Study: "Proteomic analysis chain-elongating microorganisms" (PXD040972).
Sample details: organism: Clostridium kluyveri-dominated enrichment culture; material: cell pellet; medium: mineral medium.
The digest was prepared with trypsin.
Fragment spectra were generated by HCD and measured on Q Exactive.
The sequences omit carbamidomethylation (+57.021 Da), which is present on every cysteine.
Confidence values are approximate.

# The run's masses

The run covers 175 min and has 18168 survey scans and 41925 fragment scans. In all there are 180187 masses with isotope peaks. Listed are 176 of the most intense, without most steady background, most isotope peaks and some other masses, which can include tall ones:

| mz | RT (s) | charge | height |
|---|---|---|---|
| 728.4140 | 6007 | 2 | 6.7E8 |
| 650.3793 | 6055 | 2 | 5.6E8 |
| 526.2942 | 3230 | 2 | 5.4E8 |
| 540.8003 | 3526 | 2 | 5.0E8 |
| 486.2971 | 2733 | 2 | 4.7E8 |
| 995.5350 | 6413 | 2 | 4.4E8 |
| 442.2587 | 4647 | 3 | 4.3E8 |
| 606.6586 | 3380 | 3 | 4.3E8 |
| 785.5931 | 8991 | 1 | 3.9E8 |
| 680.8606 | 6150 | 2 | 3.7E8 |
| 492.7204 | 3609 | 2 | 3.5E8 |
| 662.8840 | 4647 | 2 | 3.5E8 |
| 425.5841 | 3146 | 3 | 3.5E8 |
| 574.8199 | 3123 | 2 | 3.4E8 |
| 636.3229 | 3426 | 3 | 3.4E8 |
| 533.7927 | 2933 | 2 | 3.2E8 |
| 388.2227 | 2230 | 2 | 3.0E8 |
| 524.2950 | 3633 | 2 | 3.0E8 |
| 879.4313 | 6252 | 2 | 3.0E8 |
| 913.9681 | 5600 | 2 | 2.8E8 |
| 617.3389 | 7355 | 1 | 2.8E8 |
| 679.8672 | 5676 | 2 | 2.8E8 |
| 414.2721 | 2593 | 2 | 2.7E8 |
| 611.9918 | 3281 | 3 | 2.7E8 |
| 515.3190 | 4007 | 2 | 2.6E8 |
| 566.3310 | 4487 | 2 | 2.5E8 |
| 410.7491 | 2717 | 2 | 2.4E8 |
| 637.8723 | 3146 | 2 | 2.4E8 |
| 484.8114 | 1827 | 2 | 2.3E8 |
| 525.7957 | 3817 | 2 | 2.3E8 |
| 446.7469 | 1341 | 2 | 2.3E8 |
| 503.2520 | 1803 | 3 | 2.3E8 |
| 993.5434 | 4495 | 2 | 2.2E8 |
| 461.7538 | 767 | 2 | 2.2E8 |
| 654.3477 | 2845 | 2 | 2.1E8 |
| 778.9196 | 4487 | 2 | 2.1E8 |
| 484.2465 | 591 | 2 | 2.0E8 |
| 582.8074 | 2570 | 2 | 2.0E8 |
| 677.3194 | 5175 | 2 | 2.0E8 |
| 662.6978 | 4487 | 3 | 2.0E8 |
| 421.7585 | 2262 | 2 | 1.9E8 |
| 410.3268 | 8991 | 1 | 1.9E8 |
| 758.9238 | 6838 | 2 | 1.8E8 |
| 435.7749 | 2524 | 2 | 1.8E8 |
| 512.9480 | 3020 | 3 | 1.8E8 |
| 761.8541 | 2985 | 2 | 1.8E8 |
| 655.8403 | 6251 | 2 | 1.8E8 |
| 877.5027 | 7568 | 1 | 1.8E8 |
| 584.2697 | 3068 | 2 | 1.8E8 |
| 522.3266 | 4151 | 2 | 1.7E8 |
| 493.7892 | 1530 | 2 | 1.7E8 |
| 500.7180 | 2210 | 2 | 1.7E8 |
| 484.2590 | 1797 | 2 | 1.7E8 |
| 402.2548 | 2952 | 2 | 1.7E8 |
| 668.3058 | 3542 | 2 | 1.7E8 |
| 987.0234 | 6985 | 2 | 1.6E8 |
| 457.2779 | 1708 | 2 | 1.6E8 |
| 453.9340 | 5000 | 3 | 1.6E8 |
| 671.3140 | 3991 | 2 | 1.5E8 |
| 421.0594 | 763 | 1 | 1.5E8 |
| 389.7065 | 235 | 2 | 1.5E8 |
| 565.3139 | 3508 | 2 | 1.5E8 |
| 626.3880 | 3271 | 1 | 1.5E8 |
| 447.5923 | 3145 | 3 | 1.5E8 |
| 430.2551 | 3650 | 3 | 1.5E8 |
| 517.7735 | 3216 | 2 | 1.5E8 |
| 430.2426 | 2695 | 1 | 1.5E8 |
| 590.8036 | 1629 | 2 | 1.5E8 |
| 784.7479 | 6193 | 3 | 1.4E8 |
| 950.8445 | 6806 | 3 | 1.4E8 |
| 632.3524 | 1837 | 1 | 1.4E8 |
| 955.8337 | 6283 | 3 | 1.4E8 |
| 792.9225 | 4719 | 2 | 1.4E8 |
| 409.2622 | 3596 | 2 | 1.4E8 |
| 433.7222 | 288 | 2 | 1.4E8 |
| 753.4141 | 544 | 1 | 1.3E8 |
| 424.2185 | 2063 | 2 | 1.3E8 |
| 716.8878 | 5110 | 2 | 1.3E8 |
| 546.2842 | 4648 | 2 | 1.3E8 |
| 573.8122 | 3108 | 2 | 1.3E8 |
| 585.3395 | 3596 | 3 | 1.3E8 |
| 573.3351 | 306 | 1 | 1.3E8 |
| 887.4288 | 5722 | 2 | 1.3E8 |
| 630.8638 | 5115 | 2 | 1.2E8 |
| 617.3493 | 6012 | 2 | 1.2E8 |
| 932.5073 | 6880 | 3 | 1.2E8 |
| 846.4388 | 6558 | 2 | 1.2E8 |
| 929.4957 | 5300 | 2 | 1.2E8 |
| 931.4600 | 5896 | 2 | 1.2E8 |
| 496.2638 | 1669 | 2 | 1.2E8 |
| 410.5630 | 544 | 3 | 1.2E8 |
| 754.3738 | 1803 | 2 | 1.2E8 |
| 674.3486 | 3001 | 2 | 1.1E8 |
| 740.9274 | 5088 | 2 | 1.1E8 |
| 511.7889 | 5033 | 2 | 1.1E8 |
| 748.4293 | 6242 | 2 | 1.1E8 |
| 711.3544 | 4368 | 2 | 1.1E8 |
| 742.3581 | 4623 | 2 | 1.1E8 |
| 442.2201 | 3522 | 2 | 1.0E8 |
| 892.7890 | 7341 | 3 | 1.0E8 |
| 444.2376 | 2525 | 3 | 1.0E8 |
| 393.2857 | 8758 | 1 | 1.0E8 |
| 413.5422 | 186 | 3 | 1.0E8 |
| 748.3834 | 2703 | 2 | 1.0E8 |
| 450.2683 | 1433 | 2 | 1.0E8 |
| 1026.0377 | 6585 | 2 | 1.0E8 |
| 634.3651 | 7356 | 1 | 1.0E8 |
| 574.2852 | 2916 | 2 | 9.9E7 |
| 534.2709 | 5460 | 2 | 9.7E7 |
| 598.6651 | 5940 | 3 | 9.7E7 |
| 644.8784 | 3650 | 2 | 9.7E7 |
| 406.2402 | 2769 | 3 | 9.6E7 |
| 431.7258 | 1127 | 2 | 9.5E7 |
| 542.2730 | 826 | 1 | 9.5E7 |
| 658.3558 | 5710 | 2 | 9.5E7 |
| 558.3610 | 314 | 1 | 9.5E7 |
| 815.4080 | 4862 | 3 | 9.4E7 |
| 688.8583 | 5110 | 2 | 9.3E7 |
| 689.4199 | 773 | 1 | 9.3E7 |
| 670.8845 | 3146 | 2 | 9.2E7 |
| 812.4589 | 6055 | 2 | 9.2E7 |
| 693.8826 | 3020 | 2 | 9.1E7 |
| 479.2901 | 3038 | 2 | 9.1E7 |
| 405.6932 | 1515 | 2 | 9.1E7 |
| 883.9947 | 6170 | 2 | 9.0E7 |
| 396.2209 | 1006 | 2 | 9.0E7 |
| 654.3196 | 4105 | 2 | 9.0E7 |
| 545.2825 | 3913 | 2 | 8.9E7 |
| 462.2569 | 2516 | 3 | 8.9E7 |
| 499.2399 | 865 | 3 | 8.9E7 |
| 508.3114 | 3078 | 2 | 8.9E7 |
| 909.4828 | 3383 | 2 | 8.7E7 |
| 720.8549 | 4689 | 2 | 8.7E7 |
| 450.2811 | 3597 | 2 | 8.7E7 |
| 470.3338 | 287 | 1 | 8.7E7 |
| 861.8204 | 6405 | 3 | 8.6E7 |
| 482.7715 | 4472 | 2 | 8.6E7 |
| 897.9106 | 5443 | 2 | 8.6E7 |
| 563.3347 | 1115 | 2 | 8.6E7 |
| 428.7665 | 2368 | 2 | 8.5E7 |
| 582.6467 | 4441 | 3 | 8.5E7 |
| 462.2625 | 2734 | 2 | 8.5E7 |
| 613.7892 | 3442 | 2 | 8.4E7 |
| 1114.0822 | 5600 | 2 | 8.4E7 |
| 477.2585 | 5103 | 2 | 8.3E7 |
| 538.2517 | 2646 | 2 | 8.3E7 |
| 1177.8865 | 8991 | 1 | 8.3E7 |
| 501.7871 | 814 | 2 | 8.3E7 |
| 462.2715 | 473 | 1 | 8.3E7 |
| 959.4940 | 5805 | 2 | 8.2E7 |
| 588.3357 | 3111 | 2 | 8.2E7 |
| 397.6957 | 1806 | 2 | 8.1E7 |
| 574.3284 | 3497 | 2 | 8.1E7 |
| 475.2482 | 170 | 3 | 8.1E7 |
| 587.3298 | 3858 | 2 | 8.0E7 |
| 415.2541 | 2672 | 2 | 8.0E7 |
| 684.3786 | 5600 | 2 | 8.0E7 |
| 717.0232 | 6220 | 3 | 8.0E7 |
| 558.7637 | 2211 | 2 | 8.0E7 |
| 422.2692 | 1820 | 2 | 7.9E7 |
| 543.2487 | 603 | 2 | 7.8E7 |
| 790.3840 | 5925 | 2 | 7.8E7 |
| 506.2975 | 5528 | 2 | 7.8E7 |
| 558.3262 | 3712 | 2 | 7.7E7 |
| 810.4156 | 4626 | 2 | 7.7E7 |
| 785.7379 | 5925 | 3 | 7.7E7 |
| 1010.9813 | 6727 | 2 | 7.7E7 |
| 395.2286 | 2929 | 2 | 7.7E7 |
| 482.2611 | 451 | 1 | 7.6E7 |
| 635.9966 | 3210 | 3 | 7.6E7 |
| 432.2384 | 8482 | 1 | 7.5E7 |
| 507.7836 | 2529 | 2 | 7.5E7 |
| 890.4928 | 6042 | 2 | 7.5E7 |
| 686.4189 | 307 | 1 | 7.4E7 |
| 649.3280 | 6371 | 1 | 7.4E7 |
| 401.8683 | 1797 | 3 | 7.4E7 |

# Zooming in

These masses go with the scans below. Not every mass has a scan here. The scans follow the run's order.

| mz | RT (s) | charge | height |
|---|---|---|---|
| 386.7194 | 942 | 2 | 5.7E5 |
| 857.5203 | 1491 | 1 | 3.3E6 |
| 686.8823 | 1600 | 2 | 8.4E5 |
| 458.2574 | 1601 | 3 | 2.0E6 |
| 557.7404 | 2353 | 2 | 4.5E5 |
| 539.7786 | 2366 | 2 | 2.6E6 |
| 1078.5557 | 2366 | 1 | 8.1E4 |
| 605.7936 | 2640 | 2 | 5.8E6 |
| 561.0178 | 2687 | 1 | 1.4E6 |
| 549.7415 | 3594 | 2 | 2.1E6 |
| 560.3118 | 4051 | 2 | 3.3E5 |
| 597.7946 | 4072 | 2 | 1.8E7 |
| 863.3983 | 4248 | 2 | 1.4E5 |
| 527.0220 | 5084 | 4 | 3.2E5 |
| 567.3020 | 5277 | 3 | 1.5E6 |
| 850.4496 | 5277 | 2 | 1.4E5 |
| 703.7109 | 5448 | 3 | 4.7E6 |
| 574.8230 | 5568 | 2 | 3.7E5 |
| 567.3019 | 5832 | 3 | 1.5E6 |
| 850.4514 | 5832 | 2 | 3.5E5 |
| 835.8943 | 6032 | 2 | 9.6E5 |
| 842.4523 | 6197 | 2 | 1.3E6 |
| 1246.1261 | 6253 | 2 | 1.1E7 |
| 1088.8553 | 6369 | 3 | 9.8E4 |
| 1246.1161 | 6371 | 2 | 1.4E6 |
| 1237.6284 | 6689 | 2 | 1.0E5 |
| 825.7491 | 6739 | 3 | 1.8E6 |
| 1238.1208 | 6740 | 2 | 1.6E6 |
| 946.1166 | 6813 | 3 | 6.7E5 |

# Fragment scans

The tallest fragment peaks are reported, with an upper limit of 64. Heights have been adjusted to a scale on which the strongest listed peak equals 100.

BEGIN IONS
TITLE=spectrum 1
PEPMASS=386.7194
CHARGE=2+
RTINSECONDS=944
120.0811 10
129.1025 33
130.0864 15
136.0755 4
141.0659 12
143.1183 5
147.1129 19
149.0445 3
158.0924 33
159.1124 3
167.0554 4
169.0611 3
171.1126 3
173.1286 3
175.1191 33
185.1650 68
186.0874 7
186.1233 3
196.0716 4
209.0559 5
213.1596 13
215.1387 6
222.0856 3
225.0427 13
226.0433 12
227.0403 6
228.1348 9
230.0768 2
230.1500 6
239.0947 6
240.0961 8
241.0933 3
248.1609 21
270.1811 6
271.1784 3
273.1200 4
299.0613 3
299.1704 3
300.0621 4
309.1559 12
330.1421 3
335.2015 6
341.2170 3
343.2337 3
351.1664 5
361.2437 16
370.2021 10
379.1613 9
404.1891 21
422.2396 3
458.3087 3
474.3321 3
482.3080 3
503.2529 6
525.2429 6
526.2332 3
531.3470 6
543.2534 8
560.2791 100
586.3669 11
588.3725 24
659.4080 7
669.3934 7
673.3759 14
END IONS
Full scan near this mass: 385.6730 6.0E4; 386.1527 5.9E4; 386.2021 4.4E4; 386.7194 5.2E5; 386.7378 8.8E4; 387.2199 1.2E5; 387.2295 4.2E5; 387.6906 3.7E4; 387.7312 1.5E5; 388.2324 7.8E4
Peptide matches:
1. VIGVGGDR [very strong]
Peak assignments: 143.1183 = internal-IG-CO, 158.0924 = y1-NH3, 171.1126 = internal-IG, 175.1191 = y1, 185.1650 = a2, 213.1596 = b2, 230.0768 = internal-GGD, 270.1811 = b3, 273.1200 = y2-NH3, 330.1421 = y3-NH3, 404.1891 = y4, 503.2529 = y5, 543.2534 = y6-NH3, 560.2791 = y6

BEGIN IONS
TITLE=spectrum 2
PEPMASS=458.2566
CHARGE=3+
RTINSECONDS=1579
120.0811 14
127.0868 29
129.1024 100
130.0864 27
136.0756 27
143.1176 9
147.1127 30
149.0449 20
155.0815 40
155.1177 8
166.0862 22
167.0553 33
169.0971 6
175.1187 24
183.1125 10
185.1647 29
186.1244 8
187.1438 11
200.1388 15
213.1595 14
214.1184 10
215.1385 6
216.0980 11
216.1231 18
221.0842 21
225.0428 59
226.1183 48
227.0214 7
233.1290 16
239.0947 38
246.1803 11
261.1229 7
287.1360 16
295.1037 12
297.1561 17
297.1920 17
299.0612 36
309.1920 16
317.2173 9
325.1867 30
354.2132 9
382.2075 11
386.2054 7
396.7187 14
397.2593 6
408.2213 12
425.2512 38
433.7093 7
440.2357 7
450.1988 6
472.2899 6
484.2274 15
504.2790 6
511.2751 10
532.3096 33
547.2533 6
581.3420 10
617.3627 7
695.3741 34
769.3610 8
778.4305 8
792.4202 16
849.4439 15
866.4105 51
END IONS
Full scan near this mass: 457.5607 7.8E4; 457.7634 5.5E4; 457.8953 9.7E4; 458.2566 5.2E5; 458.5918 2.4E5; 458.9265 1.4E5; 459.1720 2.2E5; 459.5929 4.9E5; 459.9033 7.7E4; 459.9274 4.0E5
Peptide matches:
1. KAPGAVGPYSQAVK [very strong]
Peak assignments: 129.1024 = y1-H2O, 130.0864 = y1-NH3, 136.0756 = Y immonium, 147.1127 = y1, 169.0971 = b4-NH3^2+, 183.1125 = b2-NH3, 200.1388 = b2, 226.1183 = internal-APG, 246.1803 = y2, 287.1360 = internal-SQA, 297.1561 = internal-APGA, 297.1920 = b3, 317.2173 = y3, 325.1867 = internal-PGAV, 354.2132 = b4, 382.2075 = internal-PGAVG, 386.2054 = internal-SQAV, 396.7187 = y7^2+, 408.2213 = b5-NH3, 425.2512 = b5, 450.1988 = internal-YSQA, 532.3096 = y5, 547.2533 = internal-PYSQA, 581.3420 = b7, 695.3741 = y6, 792.4202 = y7, 849.4439 = y8

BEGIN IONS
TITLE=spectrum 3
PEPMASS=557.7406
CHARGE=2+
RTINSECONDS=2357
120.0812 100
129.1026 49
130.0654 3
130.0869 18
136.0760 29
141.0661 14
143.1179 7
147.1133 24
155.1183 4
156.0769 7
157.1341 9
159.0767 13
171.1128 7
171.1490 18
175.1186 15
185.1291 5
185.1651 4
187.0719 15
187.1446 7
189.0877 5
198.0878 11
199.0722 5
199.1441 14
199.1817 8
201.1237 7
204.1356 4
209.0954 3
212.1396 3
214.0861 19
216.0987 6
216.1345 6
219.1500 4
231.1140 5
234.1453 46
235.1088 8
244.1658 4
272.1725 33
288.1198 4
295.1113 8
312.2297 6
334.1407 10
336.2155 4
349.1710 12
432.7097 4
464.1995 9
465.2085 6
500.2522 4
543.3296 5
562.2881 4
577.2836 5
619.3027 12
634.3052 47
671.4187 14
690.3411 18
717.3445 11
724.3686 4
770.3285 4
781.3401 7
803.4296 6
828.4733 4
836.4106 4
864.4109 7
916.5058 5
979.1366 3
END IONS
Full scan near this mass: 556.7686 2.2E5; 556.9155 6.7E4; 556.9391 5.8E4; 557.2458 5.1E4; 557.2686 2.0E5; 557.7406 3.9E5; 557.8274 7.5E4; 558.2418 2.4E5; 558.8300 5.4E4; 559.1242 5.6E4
Peptide matches:
1. ADFM[Oxidation]GLDDSK [very strong]
Peak assignments: 120.0812 = F immonium, 129.1026 = y1-H2O, 130.0869 = y1-NH3, 143.1179 = internal-GL-CO, 147.1133 = y1, 159.0767 = a2, 171.1128 = internal-GL, 187.0719 = b2, 216.1345 = y2-H2O, 234.1453 = y2, 295.1113 = internal-FM[Oxidation], 334.1407 = b3, 349.1710 = y3, 464.1995 = y4, 577.2836 = y5, 634.3052 = y6, 717.3445 = y7-CH4SO, 781.3401 = y7, 864.4109 = y8-CH4SO

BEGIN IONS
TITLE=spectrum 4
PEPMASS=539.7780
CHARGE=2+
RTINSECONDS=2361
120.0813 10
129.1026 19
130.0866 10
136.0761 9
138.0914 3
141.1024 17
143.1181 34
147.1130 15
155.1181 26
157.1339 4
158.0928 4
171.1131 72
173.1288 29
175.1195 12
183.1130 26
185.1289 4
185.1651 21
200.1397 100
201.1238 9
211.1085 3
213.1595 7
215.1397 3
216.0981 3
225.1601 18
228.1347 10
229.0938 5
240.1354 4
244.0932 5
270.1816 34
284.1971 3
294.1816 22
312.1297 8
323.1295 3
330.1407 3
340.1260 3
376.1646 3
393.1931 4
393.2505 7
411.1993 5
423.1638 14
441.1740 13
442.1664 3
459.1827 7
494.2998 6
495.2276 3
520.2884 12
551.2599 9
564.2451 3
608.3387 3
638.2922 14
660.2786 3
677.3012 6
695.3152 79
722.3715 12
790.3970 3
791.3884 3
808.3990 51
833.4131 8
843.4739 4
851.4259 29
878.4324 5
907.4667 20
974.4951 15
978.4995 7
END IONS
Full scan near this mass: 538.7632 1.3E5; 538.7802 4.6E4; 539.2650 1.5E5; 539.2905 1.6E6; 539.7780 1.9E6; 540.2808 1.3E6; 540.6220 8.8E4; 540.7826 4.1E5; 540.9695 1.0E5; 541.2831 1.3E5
Peptide matches:
1. NIENNTVFK [very strong]
Peak assignments: 120.0813 = F immonium, 129.1026 = y1-H2O, 130.0866 = y1-NH3, 147.1130 = y1, 200.1397 = a2, 211.1085 = b2-NH3, 228.1347 = b2, 294.1816 = y2, 312.1297 = internal-NNT-H2O, 330.1407 = internal-NNT, 393.2505 = y3, 459.1827 = internal-ENNT, 494.2998 = y4, 608.3387 = y5, 833.4131 = y7-H2O, 851.4259 = y7

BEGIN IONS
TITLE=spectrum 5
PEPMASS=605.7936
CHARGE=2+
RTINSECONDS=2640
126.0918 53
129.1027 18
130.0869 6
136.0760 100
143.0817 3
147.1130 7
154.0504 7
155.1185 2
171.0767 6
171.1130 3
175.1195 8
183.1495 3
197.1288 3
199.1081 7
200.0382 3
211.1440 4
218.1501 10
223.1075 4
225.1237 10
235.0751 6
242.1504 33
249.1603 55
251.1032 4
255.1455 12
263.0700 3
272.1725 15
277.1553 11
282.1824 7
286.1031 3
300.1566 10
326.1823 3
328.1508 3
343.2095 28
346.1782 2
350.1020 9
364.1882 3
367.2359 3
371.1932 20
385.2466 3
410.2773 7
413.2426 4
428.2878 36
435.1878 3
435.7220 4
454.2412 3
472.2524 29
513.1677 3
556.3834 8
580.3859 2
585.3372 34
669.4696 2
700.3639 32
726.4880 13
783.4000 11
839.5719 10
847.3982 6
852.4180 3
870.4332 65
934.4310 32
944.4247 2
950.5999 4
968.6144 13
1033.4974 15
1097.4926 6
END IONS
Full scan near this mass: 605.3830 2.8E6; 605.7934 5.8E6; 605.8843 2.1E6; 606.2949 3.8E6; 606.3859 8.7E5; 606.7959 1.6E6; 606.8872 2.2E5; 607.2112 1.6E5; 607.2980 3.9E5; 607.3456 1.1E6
Peptide matches:
1. IYSM[Oxidation]DIEAPR [very strong]
Peak assignments: 136.0760 = Y immonium, 175.1195 = y1, 223.1075 = internal-YS-CO, 235.0751 = internal-SM[Oxidation], 249.1603 = a2, 251.1032 = internal-YS, 255.1455 = y2-NH3, 263.0700 = internal-M[Oxidation]D, 272.1725 = y2, 277.1553 = b2, 326.1823 = y3-NH3, 343.2095 = y3, 346.1782 = b3-H2O, 350.1020 = internal-SM[Oxidation]D, 364.1882 = b3, 454.2412 = y4-H2O, 472.2524 = y4, 513.1677 = internal-YSM[Oxidation]D, 585.3372 = y5, 700.3639 = y6, 783.4000 = y7-CH4SO, 847.3982 = y7, 870.4332 = y8-CH4SO, 934.4310 = y8, 1033.4974 = y9-CH4SO, 1097.4926 = y9

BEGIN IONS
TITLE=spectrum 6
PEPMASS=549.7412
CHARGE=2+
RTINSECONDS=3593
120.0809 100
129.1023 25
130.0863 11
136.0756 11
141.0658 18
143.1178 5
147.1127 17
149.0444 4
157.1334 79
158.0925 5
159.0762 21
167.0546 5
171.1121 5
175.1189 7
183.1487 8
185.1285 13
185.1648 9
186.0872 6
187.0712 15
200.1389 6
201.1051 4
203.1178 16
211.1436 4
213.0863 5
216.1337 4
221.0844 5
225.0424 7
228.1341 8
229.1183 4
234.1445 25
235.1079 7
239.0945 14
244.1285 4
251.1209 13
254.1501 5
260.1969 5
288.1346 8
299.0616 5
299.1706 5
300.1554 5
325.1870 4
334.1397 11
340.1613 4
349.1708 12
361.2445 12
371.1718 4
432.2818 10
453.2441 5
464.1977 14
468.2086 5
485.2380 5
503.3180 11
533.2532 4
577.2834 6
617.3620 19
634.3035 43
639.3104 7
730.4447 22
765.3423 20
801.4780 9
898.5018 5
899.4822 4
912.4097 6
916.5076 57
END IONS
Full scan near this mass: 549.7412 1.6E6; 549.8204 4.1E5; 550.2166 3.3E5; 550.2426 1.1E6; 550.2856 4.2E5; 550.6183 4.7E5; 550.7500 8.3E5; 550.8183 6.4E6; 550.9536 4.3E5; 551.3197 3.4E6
Relative to scan 3, the neutral mass is about 16.00 Da lighter. Recurring here: that scan's b2, b3, y1, y2, y3, y4, y5 and y6. Shifted by that mass: scan 3's y7 to 765.3423.
Peptide matches:
1. ADFMGLDDSK [very strong]
Peak assignments: 120.0809 = F immonium, 129.1023 = y1-H2O, 130.0863 = y1-NH3, 147.1127 = y1, 159.0762 = a2, 187.0712 = b2, 216.1337 = y2-H2O, 234.1445 = y2, 334.1397 = b3, 349.1708 = y3, 464.1977 = y4, 577.2834 = y5, 634.3035 = y6, 765.3423 = y7, 912.4097 = y8

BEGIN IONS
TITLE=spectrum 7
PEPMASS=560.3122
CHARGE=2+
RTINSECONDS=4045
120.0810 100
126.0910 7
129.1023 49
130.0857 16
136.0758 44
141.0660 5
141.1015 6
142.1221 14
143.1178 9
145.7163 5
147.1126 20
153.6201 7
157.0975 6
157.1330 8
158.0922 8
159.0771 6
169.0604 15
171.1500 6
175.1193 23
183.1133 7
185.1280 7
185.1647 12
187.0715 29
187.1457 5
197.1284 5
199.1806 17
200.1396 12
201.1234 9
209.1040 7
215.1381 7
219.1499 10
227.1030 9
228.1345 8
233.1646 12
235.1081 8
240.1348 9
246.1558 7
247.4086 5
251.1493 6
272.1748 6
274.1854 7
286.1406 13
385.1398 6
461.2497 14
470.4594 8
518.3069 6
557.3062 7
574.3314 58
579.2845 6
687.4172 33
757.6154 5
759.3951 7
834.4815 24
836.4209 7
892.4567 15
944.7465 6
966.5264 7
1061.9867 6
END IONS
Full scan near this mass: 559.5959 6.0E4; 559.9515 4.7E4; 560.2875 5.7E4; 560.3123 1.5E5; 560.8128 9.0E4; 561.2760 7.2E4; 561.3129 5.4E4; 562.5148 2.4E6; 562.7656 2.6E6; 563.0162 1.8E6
Peptide matches:
1. EGVFIINTAR [very strong]
Peak assignments: 120.0810 = F immonium, 129.1023 = internal-GV-CO, 157.0975 = internal-GV, 158.0922 = y1-NH3, 159.0771 = a2, 169.0604 = b2-H2O, 175.1193 = y1, 187.0715 = b2, 200.1396 = internal-IN-CO, 228.1345 = internal-IN, 246.1558 = y2, 286.1406 = b3, 461.2497 = y4, 557.3062 = y5-NH3, 574.3314 = y5, 687.4172 = y6, 834.4815 = y7

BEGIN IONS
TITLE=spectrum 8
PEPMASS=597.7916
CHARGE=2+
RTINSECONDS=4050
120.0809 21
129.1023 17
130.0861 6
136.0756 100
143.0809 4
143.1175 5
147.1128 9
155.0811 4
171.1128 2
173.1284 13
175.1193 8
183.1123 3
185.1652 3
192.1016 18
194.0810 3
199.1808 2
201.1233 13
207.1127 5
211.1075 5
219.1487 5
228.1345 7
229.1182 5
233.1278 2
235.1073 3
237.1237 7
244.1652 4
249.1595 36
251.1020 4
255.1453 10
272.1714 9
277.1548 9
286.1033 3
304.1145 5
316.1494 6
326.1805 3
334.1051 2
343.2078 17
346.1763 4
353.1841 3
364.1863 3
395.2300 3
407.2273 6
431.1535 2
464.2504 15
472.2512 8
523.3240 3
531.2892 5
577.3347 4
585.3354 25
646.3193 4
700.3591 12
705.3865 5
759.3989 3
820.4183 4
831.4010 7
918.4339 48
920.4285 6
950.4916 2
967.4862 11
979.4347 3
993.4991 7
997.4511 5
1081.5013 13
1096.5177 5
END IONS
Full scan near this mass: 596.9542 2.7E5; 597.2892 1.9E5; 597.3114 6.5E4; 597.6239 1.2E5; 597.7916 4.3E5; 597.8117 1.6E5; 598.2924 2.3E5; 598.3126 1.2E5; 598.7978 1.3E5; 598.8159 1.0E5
Relative to scan 5, the neutral mass is about 16.00 Da lighter. Recurring here: that scan's b2, b3, y1, y2, y3, y4, y5 and y6. Moved by the same mass: scan 5's y7 to 831.4010, y8 to 918.4339, y9 to 1081.5013.
Peptide matches:
1. IYSMDIEAPR [strong]
Peak assignments: 136.0756 = Y immonium, 175.1193 = y1, 229.1182 = internal-DI, 249.1595 = a2, 251.1020 = internal-YS, 255.1453 = y2-NH3, 272.1714 = y2, 277.1548 = b2, 326.1805 = y3-NH3, 334.1051 = internal-SMD, 343.2078 = y3, 346.1763 = b3-H2O, 364.1863 = b3, 472.2512 = y4, 585.3354 = y5, 700.3591 = y6, 831.4010 = y7, 918.4339 = y8, 1081.5013 = y9
Another precursor seems to contribute: TVSFIDAGEVR (2+, m/z 597.31): 201.1233 = b2, 531.2892 = y5, 646.3193 = y6, 759.3989 = y7, 993.4991 = y9

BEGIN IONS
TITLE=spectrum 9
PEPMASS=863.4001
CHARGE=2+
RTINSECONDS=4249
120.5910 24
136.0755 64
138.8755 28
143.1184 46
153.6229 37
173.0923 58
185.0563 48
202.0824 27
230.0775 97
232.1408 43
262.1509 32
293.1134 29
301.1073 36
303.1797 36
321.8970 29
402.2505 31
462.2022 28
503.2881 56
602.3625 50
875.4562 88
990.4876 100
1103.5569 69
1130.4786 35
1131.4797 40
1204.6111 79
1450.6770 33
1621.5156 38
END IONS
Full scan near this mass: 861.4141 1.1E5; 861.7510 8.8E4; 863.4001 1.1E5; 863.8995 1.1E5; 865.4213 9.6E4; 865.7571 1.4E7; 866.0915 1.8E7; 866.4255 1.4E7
Peptide matches:
1. DNYETLDGTDVTVAGR [very strong]
Peak assignments: 136.0755 = Y immonium, 202.0824 = a2, 230.0775 = b2, 232.1408 = y2, 293.1134 = internal-YE, 303.1797 = y3, 402.2505 = y4, 503.2881 = y5, 602.3625 = y6, 875.4562 = y9, 990.4876 = y10, 1103.5569 = y11, 1204.6111 = y12

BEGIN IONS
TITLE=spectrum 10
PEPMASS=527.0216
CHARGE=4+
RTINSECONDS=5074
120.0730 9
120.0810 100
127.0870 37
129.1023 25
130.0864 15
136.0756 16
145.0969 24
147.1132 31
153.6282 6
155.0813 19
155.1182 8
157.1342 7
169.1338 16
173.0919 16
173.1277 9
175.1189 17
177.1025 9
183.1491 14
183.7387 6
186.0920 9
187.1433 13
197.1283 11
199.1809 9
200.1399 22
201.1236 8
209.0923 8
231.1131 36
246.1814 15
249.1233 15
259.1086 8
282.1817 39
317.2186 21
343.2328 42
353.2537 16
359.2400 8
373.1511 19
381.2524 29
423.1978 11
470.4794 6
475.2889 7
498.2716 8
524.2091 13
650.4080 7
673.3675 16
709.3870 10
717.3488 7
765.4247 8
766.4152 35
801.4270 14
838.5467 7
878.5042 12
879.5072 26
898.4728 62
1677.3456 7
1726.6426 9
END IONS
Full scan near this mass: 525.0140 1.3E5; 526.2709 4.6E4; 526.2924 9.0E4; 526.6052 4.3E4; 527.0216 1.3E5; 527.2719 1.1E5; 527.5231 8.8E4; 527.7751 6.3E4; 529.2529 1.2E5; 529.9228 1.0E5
Peptide matches:
1. EFNLSPDSSHIIN[Deamidated]GHIPVK [strong]
Peak assignments: 120.0810 = F immonium, 129.1023 = y1-H2O, 130.0864 = y1-NH3, 147.1132 = y1, 246.1814 = y2, 249.1233 = a2, 259.1086 = b2-H2O, 343.2328 = y3, 373.1511 = b3-H2O, 423.1978 = internal-IN[Deamidated]GH, 524.2091 = internal-PDSSH, 650.4080 = y6, 709.3870 = y13^2+, 765.4247 = y7, 801.4270 = y15^2+, 878.5042 = y8

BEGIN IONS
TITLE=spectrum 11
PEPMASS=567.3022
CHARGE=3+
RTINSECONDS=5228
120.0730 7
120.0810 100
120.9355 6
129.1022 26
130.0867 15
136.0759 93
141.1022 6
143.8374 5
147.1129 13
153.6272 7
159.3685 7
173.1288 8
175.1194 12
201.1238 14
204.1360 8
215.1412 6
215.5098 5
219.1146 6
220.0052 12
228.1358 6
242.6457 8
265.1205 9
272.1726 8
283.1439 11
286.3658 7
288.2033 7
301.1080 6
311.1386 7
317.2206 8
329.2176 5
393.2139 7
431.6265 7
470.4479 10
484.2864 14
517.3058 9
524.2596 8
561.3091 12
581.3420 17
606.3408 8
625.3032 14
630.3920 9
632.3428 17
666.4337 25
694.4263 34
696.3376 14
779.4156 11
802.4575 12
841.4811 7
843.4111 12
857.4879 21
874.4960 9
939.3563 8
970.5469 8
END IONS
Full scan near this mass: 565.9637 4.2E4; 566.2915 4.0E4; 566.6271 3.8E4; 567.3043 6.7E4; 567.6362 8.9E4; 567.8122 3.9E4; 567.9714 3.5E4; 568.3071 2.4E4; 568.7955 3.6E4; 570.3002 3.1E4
Peptide matches:
1. IVRDPIYFATMM[Oxidation]VK [strong]
2. IVRDPIYFATM[Oxidation]MVK [very weak]
Too few site-determining ions to place the modification firmly.
Peak assignments under the best match: 120.0810 = F immonium, 129.1022 = y1-H2O, 130.0867 = y1-NH3, 136.0759 = Y immonium, 147.1129 = y1, 219.1146 = internal-FA, 242.6457 = b4^2+, 283.1439 = internal-YF-CO, 311.1386 = internal-YF, 329.2176 = y3-CH4SO, 393.2139 = y3, 484.2864 = b4, 524.2596 = y4, 561.3091 = y5-CH4SO, 581.3420 = b5, 625.3032 = y5, 632.3428 = y6-CH4SO, 666.4337 = a6, 694.4263 = b6, 696.3376 = y6, 779.4156 = y7-CH4SO, 843.4111 = y7, 857.4879 = b7

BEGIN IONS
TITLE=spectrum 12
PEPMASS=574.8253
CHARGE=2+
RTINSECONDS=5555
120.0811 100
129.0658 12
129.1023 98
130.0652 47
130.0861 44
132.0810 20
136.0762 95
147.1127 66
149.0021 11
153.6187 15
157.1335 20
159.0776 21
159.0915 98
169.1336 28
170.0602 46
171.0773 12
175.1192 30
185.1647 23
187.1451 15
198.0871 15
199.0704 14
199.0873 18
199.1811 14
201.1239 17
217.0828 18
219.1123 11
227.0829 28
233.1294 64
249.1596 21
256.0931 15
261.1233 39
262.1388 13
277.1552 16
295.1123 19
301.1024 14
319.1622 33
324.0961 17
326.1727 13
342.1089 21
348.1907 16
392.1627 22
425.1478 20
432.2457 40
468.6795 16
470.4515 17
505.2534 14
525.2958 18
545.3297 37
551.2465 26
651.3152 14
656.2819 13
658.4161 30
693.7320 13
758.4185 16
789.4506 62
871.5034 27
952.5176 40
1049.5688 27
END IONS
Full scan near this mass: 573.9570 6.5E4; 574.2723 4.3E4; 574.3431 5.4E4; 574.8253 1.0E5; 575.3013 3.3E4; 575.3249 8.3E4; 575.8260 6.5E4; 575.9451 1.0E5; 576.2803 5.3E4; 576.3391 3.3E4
Peptide matches:
1. VPYMIILGDK [very strong]
Peak assignments: 129.1023 = y1-H2O, 130.0861 = y1-NH3, 136.0762 = Y immonium, 147.1127 = y1, 169.1336 = a2, 262.1388 = y2, 319.1622 = y3, 392.1627 = internal-PYM, 432.2457 = y4, 525.2958 = y9^2+, 545.3297 = y5, 658.4161 = y6, 789.4506 = y7, 952.5176 = y8, 1049.5688 = y9

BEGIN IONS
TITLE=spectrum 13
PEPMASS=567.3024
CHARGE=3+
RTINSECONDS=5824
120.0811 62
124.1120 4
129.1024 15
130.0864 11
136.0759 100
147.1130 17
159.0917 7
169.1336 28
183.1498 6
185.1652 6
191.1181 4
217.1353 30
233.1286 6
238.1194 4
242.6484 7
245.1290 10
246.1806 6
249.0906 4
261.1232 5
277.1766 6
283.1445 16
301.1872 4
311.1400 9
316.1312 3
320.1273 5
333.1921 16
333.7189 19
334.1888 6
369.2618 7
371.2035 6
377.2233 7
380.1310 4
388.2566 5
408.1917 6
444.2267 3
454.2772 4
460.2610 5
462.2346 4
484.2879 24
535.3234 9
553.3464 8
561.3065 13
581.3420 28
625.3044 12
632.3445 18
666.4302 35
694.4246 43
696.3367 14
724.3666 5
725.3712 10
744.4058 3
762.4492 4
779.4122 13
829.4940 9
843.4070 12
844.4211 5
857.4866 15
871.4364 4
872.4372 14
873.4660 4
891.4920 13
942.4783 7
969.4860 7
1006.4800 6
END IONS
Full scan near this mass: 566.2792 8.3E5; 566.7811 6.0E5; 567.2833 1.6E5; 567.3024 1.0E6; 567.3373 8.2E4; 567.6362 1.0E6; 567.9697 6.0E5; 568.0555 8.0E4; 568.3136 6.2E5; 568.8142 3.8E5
Same precursor as scan 11, but 10 min later. A modification may sit on another residue here, which would move the fragments between the two sites. Shared peaks include scan 11's b4^2+, b5, b6, b7, y1, y5, y6 and y7.
Peptide matches:
1. IVRDPIYFATM[Oxidation]MVK [strong]
2. IVRDPIYFATMM[Oxidation]VK [very weak]
Too few site-determining ions to place the modification firmly.
Peak assignments under the best match: 120.0811 = F immonium, 129.1024 = y1-H2O, 130.0864 = y1-NH3, 136.0759 = Y immonium, 147.1130 = y1, 185.1652 = a2, 242.6484 = b4^2+, 246.1806 = y2, 249.0906 = internal-TM[Oxidation], 283.1445 = internal-YF-CO, 311.1400 = internal-YF, 320.1273 = internal-ATM[Oxidation], 369.2618 = b3, 371.2035 = internal-VRD, 377.2233 = y3, 380.1310 = internal-TM[Oxidation]M, 460.2610 = y4-CH4SO, 484.2879 = b4, 553.3464 = a5, 561.3065 = prec-H2O^3+, 581.3420 = b5, 625.3044 = y5, 632.3445 = y6-CH4SO, 666.4302 = a6, 694.4246 = b6, 696.3367 = y6, 779.4122 = y7-CH4SO, 829.4940 = a7, 843.4070 = y7, 857.4866 = b7, 942.4783 = y8-CH4SO, 1006.4800 = y8

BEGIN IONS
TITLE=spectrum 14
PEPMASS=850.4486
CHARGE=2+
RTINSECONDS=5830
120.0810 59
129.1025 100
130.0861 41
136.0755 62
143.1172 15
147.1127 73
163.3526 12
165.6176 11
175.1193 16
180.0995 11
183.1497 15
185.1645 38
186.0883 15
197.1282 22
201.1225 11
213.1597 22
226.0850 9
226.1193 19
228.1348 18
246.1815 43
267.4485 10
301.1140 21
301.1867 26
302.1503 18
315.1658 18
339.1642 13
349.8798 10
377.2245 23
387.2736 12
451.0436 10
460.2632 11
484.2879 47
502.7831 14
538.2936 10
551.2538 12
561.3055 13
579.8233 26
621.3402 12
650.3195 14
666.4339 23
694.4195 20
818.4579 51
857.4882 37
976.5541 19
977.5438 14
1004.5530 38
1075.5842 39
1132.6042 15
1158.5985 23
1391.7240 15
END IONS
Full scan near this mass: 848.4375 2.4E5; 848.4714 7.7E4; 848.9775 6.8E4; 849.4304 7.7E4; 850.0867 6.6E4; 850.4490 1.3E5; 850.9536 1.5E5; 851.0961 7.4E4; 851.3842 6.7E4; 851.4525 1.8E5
The same neutral mass as scan 11, in a different charge state, but 10 min later. A modification may sit on another residue here, which would move the fragments between the two sites. Recurring here: scan 11's b4, b6, b7 and y1.
Peptide matches:
1. IVRDPIYFATM[Oxidation]MVK [strong]
2. IVRDPIYFATMM[Oxidation]VK [very weak]
Too few site-determining ions to place the modification firmly.
Peak assignments under the best match: 120.0810 = F immonium, 129.1025 = y1-H2O, 130.0861 = y1-NH3, 136.0755 = Y immonium, 147.1127 = y1, 185.1645 = a2, 213.1597 = b2, 246.1815 = y2, 377.2245 = y3, 484.2879 = b4, 502.7831 = b8^2+, 538.2936 = b9^2+, 561.3055 = y5-CH4SO, 579.8233 = b10-H2O^2+, 666.4339 = a6, 694.4195 = b6, 857.4882 = b7, 1004.5530 = b8, 1075.5842 = b9

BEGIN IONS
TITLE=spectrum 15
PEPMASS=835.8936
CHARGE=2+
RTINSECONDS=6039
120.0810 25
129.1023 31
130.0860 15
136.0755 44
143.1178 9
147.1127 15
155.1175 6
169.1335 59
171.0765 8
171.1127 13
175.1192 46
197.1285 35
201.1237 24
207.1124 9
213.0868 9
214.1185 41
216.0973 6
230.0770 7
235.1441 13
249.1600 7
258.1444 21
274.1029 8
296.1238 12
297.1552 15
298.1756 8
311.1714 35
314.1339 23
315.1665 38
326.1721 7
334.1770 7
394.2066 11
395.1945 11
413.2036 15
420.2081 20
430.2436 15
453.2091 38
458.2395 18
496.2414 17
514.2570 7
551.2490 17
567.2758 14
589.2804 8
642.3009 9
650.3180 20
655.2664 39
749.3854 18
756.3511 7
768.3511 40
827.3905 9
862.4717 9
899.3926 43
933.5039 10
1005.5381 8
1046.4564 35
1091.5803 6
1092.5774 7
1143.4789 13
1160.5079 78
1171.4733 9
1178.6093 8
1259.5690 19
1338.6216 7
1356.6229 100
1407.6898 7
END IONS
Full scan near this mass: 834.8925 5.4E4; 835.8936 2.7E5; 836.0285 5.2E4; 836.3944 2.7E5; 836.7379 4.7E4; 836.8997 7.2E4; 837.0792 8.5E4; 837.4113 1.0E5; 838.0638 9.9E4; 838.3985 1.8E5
Peptide matches:
1. GGVTPVNFMISDYDR [very strong]
Peak assignments: 120.0810 = F immonium, 136.0755 = Y immonium, 169.1335 = internal-PV-CO, 175.1192 = y1, 197.1285 = internal-PV, 201.1237 = internal-VT, 214.1185 = b3, 258.1444 = internal-GVT, 297.1552 = b4-H2O, 298.1756 = internal-VTP, 311.1714 = internal-PVN, 315.1665 = b4, 394.2066 = b5-H2O, 453.2091 = y3, 458.2395 = internal-PVNF, 589.2804 = internal-PVNFM, 655.2664 = y5, 768.3511 = y6, 899.3926 = y7, 1046.4564 = y8, 1143.4789 = y9-NH3, 1160.5079 = y9, 1259.5690 = y10, 1338.6216 = y11-H2O, 1356.6229 = y11

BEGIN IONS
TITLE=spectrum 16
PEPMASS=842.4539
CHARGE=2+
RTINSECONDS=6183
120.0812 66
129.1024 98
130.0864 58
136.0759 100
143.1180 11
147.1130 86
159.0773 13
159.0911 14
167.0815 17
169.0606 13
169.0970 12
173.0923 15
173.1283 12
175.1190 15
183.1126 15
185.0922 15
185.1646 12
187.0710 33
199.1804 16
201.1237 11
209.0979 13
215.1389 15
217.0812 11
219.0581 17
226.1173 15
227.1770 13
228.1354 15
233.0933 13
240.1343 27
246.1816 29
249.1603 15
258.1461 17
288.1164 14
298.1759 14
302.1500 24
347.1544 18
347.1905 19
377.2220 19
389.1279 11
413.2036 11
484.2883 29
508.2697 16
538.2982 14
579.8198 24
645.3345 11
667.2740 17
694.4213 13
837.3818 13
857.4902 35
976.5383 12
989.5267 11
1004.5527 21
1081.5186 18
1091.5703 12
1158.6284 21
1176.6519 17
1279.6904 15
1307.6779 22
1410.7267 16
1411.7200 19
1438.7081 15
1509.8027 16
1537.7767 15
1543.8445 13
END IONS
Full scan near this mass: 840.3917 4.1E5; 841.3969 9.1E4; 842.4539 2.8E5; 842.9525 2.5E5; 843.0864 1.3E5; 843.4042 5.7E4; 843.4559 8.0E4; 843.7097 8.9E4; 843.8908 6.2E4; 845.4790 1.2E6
Against scan 14, this peptide measures about 15.99 Da lighter. Recurring here: scan 14's b4, b6, b7, b8, b9^2+, y1, y2 and y3.
Peptide matches:
1. IVRDPIYFATMMVK [very strong]
Peak assignments: 120.0812 = F immonium, 129.1024 = y1-H2O, 130.0864 = y1-NH3, 136.0759 = Y immonium, 147.1130 = y1, 173.0923 = internal-AT, 185.1646 = a2, 233.0933 = internal-TM, 246.1816 = y2, 377.2220 = y3, 484.2883 = b4, 508.2697 = y4, 538.2982 = b9^2+, 579.8198 = b10-H2O^2+, 645.3345 = b11-H2O^2+, 694.4213 = b6, 857.4902 = b7, 1004.5527 = b8, 1158.6284 = b10-H2O, 1176.6519 = b10, 1279.6904 = a11, 1307.6779 = b11, 1410.7267 = a12, 1411.7200 = a12 isotope, 1438.7081 = b12, 1509.8027 = a13, 1537.7767 = b13

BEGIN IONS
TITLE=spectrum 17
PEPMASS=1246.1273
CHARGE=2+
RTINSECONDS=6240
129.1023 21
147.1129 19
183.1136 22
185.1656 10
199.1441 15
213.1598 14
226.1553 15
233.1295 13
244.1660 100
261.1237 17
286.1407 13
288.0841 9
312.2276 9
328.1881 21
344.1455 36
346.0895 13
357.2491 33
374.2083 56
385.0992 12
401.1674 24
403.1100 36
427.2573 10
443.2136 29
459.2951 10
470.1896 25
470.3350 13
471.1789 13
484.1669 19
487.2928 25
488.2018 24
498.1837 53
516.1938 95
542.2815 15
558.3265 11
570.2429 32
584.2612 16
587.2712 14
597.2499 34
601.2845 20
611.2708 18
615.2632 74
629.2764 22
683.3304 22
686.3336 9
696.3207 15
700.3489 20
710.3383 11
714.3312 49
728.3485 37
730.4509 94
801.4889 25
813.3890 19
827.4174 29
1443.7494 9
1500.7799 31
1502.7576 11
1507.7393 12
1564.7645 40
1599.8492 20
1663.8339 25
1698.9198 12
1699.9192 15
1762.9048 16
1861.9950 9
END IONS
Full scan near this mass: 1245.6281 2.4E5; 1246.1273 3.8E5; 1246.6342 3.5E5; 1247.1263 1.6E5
Peptide matches:
1. IGDDDIVVVGGTENM[Oxidation]SAAPYLLPK selected as M+1 [very strong]
Peak assignments: 129.1023 = y1-H2O, 147.1129 = y1, 185.1656 = internal-IV-CO, 199.1441 = internal-VV, 213.1598 = internal-IV, 226.1553 = y2-H2O, 233.1295 = internal-PY-CO, 244.1660 = y2, 261.1237 = internal-PY, 286.1407 = b3, 288.0841 = internal-GDD, 312.2276 = internal-IVV, 328.1881 = internal-DIV, 344.1455 = internal-DDI, 346.0895 = internal-DDD, 357.2491 = y3, 374.2083 = internal-PYL, 401.1674 = b4, 403.1100 = internal-GDDD, 427.2573 = internal-DIVV, 443.2136 = internal-DDIV, 470.3350 = y4, 487.2928 = internal-PYLL, 488.2018 = a5, 498.1837 = b5-H2O, 516.1938 = b5, 601.2845 = a6, 611.2708 = b6-H2O, 629.2764 = b6, 700.3489 = a7, 710.3383 = b7-H2O, 728.3485 = b7, 730.4509 = y6, 801.4889 = y7, 827.4174 = b8, 1443.7494 = y14-CH4SO, 1500.7799 = y15-CH4SO, 1507.7393 = y14, 1564.7645 = y15, 1599.8492 = y16-CH4SO, 1663.8339 = y16, 1698.9198 = y17-CH4SO, 1699.9192 = y17-CH4SO isotope, 1762.9048 = y17, 1861.9950 = y18

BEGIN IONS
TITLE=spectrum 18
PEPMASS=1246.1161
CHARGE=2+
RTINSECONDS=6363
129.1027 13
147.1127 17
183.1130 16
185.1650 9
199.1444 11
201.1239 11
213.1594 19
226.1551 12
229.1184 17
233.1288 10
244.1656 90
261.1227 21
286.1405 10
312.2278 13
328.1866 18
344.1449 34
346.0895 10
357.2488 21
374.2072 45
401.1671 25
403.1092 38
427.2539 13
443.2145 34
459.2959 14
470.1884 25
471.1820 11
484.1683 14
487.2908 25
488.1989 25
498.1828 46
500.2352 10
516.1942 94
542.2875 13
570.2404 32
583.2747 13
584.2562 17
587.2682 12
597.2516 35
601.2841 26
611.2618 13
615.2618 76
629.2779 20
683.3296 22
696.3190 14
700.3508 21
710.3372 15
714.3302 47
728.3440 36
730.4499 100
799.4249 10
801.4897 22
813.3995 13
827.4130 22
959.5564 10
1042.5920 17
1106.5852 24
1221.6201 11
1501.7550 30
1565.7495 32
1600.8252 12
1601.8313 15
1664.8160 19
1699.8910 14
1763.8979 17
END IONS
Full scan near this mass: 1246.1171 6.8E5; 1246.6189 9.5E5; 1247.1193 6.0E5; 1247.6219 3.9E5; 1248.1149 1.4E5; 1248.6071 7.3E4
Peptide matches:
1. IGDDDIVVVGGTEN[Deamidated]M[Oxidation]SAAPYLLPK [very strong]
Peak assignments: 129.1027 = y1-H2O, 147.1127 = y1, 185.1650 = internal-IV-CO, 199.1444 = internal-VV, 201.1239 = internal-DI-CO, 213.1594 = internal-IV, 226.1551 = y2-H2O, 229.1184 = internal-DI, 233.1288 = internal-PY-CO, 244.1656 = y2, 261.1227 = internal-PY, 286.1405 = b3, 312.2278 = internal-IVV, 328.1866 = internal-DIV, 344.1449 = internal-DDI, 346.0895 = internal-DDD, 357.2488 = y3, 374.2072 = internal-PYL, 401.1671 = b4, 403.1092 = internal-GDDD, 427.2539 = internal-DIVV, 443.2145 = internal-DDIV, 487.2908 = internal-PYLL, 488.1989 = a5, 498.1828 = b5-H2O, 516.1942 = b5, 601.2841 = a6, 611.2618 = b6-H2O, 629.2779 = b6, 700.3508 = a7, 710.3372 = b7-H2O, 728.3440 = b7, 730.4499 = y6, 799.4249 = a8, 801.4897 = y7, 827.4130 = b8, 959.5564 = y9, 1042.5920 = y10-CH4SO, 1106.5852 = y10, 1221.6201 = y11, 1501.7550 = y15-CH4SO, 1565.7495 = y15, 1600.8252 = y16-CH4SO, 1601.8313 = y16-CH4SO isotope, 1664.8160 = y16, 1699.8910 = y17-CH4SO, 1763.8979 = y17

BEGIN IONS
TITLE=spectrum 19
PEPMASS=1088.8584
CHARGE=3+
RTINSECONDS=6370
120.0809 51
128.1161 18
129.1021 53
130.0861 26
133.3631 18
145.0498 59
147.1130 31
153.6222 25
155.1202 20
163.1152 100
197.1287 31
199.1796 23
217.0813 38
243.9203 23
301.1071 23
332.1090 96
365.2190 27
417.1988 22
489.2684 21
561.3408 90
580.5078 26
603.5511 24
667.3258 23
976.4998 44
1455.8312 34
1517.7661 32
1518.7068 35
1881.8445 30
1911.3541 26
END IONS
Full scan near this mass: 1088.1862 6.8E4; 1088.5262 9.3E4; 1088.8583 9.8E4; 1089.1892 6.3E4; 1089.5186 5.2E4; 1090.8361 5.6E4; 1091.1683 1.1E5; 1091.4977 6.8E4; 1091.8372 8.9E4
Peptide matches:
1. SEDLLEEQNFRPSSIPSPESCEVAPVFAK selected as M+2 [weak]
Peak assignments: 120.0809 = F immonium, 129.1021 = y1-H2O, 130.0861 = y1-NH3, 147.1130 = y1, 217.0813 = b2, 332.1090 = b3, 365.2190 = y3, 561.3408 = y5, 667.3258 = y12^2+

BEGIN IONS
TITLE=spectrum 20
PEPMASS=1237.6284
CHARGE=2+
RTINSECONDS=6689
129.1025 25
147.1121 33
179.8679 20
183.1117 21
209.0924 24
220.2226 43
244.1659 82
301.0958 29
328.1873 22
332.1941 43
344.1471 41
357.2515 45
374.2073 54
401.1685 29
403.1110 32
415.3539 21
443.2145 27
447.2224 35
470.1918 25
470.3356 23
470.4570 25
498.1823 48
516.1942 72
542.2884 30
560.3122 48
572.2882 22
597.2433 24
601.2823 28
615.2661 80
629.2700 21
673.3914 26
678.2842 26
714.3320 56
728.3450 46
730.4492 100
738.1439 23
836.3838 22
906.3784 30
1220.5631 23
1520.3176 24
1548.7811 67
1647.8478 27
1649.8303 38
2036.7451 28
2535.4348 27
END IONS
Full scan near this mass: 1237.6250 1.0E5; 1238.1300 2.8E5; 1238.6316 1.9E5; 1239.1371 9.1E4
Relative to scan 18, the neutral mass is about 16.98 Da lighter. The peaks in common include that scan's b4, b5, b6, b7, y1, y2, y3 and y6. Moved by the same mass: scan 18's y15 to 1548.7811, y16 to 1647.8478.
Peptide matches:
1. IGDDDIVVVGGTENMSAAPYLLPK [strong]
Peak assignments: 129.1025 = y1-H2O, 147.1121 = y1, 244.1659 = y2, 328.1873 = internal-DIV, 344.1471 = internal-DDI, 357.2515 = y3, 374.2073 = internal-PYL, 401.1685 = b4, 403.1110 = internal-GDDD, 443.2145 = internal-DDIV, 470.3356 = y4, 498.1823 = b5-H2O, 516.1942 = b5, 601.2823 = a6, 629.2700 = b6, 728.3450 = b7, 730.4492 = y6, 1548.7811 = y15, 1647.8478 = y16

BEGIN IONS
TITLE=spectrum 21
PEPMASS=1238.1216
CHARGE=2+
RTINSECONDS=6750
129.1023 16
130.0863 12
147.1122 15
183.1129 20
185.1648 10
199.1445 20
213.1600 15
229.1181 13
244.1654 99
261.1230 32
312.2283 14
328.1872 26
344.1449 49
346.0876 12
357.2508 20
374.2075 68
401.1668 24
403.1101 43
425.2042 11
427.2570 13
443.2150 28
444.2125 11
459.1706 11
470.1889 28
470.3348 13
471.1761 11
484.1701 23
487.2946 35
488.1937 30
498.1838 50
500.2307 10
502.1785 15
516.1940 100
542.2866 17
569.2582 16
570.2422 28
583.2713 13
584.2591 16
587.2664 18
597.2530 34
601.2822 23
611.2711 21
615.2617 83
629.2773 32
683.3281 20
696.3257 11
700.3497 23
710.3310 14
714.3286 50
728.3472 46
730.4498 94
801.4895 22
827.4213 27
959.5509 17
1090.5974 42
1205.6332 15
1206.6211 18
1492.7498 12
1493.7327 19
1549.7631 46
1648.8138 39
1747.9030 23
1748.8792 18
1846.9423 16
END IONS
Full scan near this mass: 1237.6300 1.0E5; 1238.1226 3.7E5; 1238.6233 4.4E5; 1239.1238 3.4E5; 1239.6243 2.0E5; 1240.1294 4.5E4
Relative to scan 20, this peptide measures about 0.99 Da heavier. Recurring here: scan 20's b5, b6, b7, y1, y2, y3, y4 and y6. Moved by the same mass: that scan's y15 to 1549.7631, y16 to 1648.8138.
Peptide matches:
1. IGDDDIVVVGGTEN[Deamidated]MSAAPYLLPK [very strong]
Peak assignments: 129.1023 = y1-H2O, 130.0863 = y1-NH3, 147.1122 = y1, 185.1648 = internal-IV-CO, 199.1445 = internal-VV, 213.1600 = internal-IV, 229.1181 = internal-DI, 244.1654 = y2, 261.1230 = internal-PY, 312.2283 = internal-IVV, 328.1872 = internal-DIV, 344.1449 = internal-DDI, 346.0876 = internal-DDD, 357.2508 = y3, 374.2075 = internal-PYL, 401.1668 = b4, 403.1101 = internal-GDDD, 427.2570 = internal-DIVV, 443.2150 = internal-DDIV, 459.1706 = internal-DDDI, 470.3348 = y4, 487.2946 = internal-PYLL, 498.1838 = b5-H2O, 516.1940 = b5, 601.2822 = a6, 611.2711 = b6-H2O, 629.2773 = b6, 700.3497 = a7, 710.3310 = b7-H2O, 728.3472 = b7, 730.4498 = y6, 801.4895 = y7, 827.4213 = b8, 959.5509 = y9, 1090.5974 = y10, 1205.6332 = y11, 1492.7498 = y14, 1549.7631 = y15, 1648.8138 = y16, 1747.9030 = y17, 1846.9423 = y18

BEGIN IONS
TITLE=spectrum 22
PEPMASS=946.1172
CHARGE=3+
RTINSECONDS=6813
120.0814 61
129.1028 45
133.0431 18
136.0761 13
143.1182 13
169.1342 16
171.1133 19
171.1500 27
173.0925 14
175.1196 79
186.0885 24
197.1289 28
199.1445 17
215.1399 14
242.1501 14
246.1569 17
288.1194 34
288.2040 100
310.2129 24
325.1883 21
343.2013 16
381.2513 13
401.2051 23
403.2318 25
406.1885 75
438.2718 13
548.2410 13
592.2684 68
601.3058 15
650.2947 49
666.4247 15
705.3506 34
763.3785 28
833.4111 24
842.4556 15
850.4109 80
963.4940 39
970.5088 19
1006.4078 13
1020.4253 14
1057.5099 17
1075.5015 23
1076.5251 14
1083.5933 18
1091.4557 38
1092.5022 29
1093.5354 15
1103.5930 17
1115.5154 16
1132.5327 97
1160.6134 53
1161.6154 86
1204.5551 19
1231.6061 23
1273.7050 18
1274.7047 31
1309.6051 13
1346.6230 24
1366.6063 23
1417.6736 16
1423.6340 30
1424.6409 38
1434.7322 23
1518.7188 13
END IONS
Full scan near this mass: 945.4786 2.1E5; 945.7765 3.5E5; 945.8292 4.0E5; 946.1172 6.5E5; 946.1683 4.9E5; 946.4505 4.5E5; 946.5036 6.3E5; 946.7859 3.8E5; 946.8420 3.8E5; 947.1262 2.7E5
Peptide matches:
1. VVSDM[Oxidation]VEEDAILTADVGQNQLWCAR selected as M+1 [very strong]
Peak assignments: 133.0431 = C(cam) immonium, 171.1500 = a2, 175.1196 = y1, 199.1445 = b2, 246.1569 = y2, 288.1194 = internal-TAD, 401.2051 = b4, 406.1885 = y3, 548.2410 = b5, 592.2684 = y4, 705.3506 = y5, 833.4111 = y6, 1020.4253 = b9, 1091.4557 = b10, 1115.5154 = y9-NH3, 1132.5327 = y9, 1204.5551 = b11, 1231.6061 = y10, 1346.6230 = y11, 1417.6736 = y12, 1518.7188 = y13

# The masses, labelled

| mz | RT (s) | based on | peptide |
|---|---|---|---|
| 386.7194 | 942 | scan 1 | VIGVGGDR |
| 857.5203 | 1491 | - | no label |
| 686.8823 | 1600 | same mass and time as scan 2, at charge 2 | KAPGAVGPYSQAVK |
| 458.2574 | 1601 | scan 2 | KAPGAVGPYSQAVK |
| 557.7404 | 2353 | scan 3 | ADFM[Oxidation]GLDDSK |
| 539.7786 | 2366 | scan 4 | NIENNTVFK |
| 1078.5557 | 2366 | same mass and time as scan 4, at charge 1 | NIENNTVFK |
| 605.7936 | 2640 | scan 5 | IYSM[Oxidation]DIEAPR |
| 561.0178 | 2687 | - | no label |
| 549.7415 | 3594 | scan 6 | ADFMGLDDSK |
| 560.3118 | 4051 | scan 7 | EGVFIINTAR |
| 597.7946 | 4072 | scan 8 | IYSMDIEAPR |
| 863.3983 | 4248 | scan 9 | DNYETLDGTDVTVAGR |
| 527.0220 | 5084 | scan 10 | EFNLSPDSSHIIN[Deamidated]GHIPVK |
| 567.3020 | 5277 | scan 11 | IVRDPIYFATMM[Oxidation]VK (site uncertain) |
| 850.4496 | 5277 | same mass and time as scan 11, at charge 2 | IVRDPIYFATMM[Oxidation]VK (site uncertain) |
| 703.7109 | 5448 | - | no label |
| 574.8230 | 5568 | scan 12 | VPYMIILGDK |
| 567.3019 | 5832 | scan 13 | IVRDPIYFATM[Oxidation]MVK (site uncertain) |
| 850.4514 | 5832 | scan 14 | IVRDPIYFATM[Oxidation]MVK (site uncertain) |
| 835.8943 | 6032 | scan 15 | GGVTPVNFMISDYDR |
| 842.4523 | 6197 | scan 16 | IVRDPIYFATMMVK |
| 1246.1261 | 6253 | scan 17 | IGDDDIVVVGGTENM[Oxidation]SAAPYLLPK selected as M+1 |
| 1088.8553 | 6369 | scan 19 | SEDLLEEQNFRPSSIPSPESCEVAPVFAK selected as M+2 (uncertain) |
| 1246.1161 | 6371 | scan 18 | IGDDDIVVVGGTEN[Deamidated]M[Oxidation]SAAPYLLPK |
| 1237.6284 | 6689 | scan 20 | IGDDDIVVVGGTENMSAAPYLLPK |
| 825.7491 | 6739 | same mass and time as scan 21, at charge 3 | IGDDDIVVVGGTEN[Deamidated]MSAAPYLLPK |
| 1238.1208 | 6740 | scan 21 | IGDDDIVVVGGTEN[Deamidated]MSAAPYLLPK |
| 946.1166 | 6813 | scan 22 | VVSDM[Oxidation]VEEDAILTADVGQNQLWCAR selected as M+1 |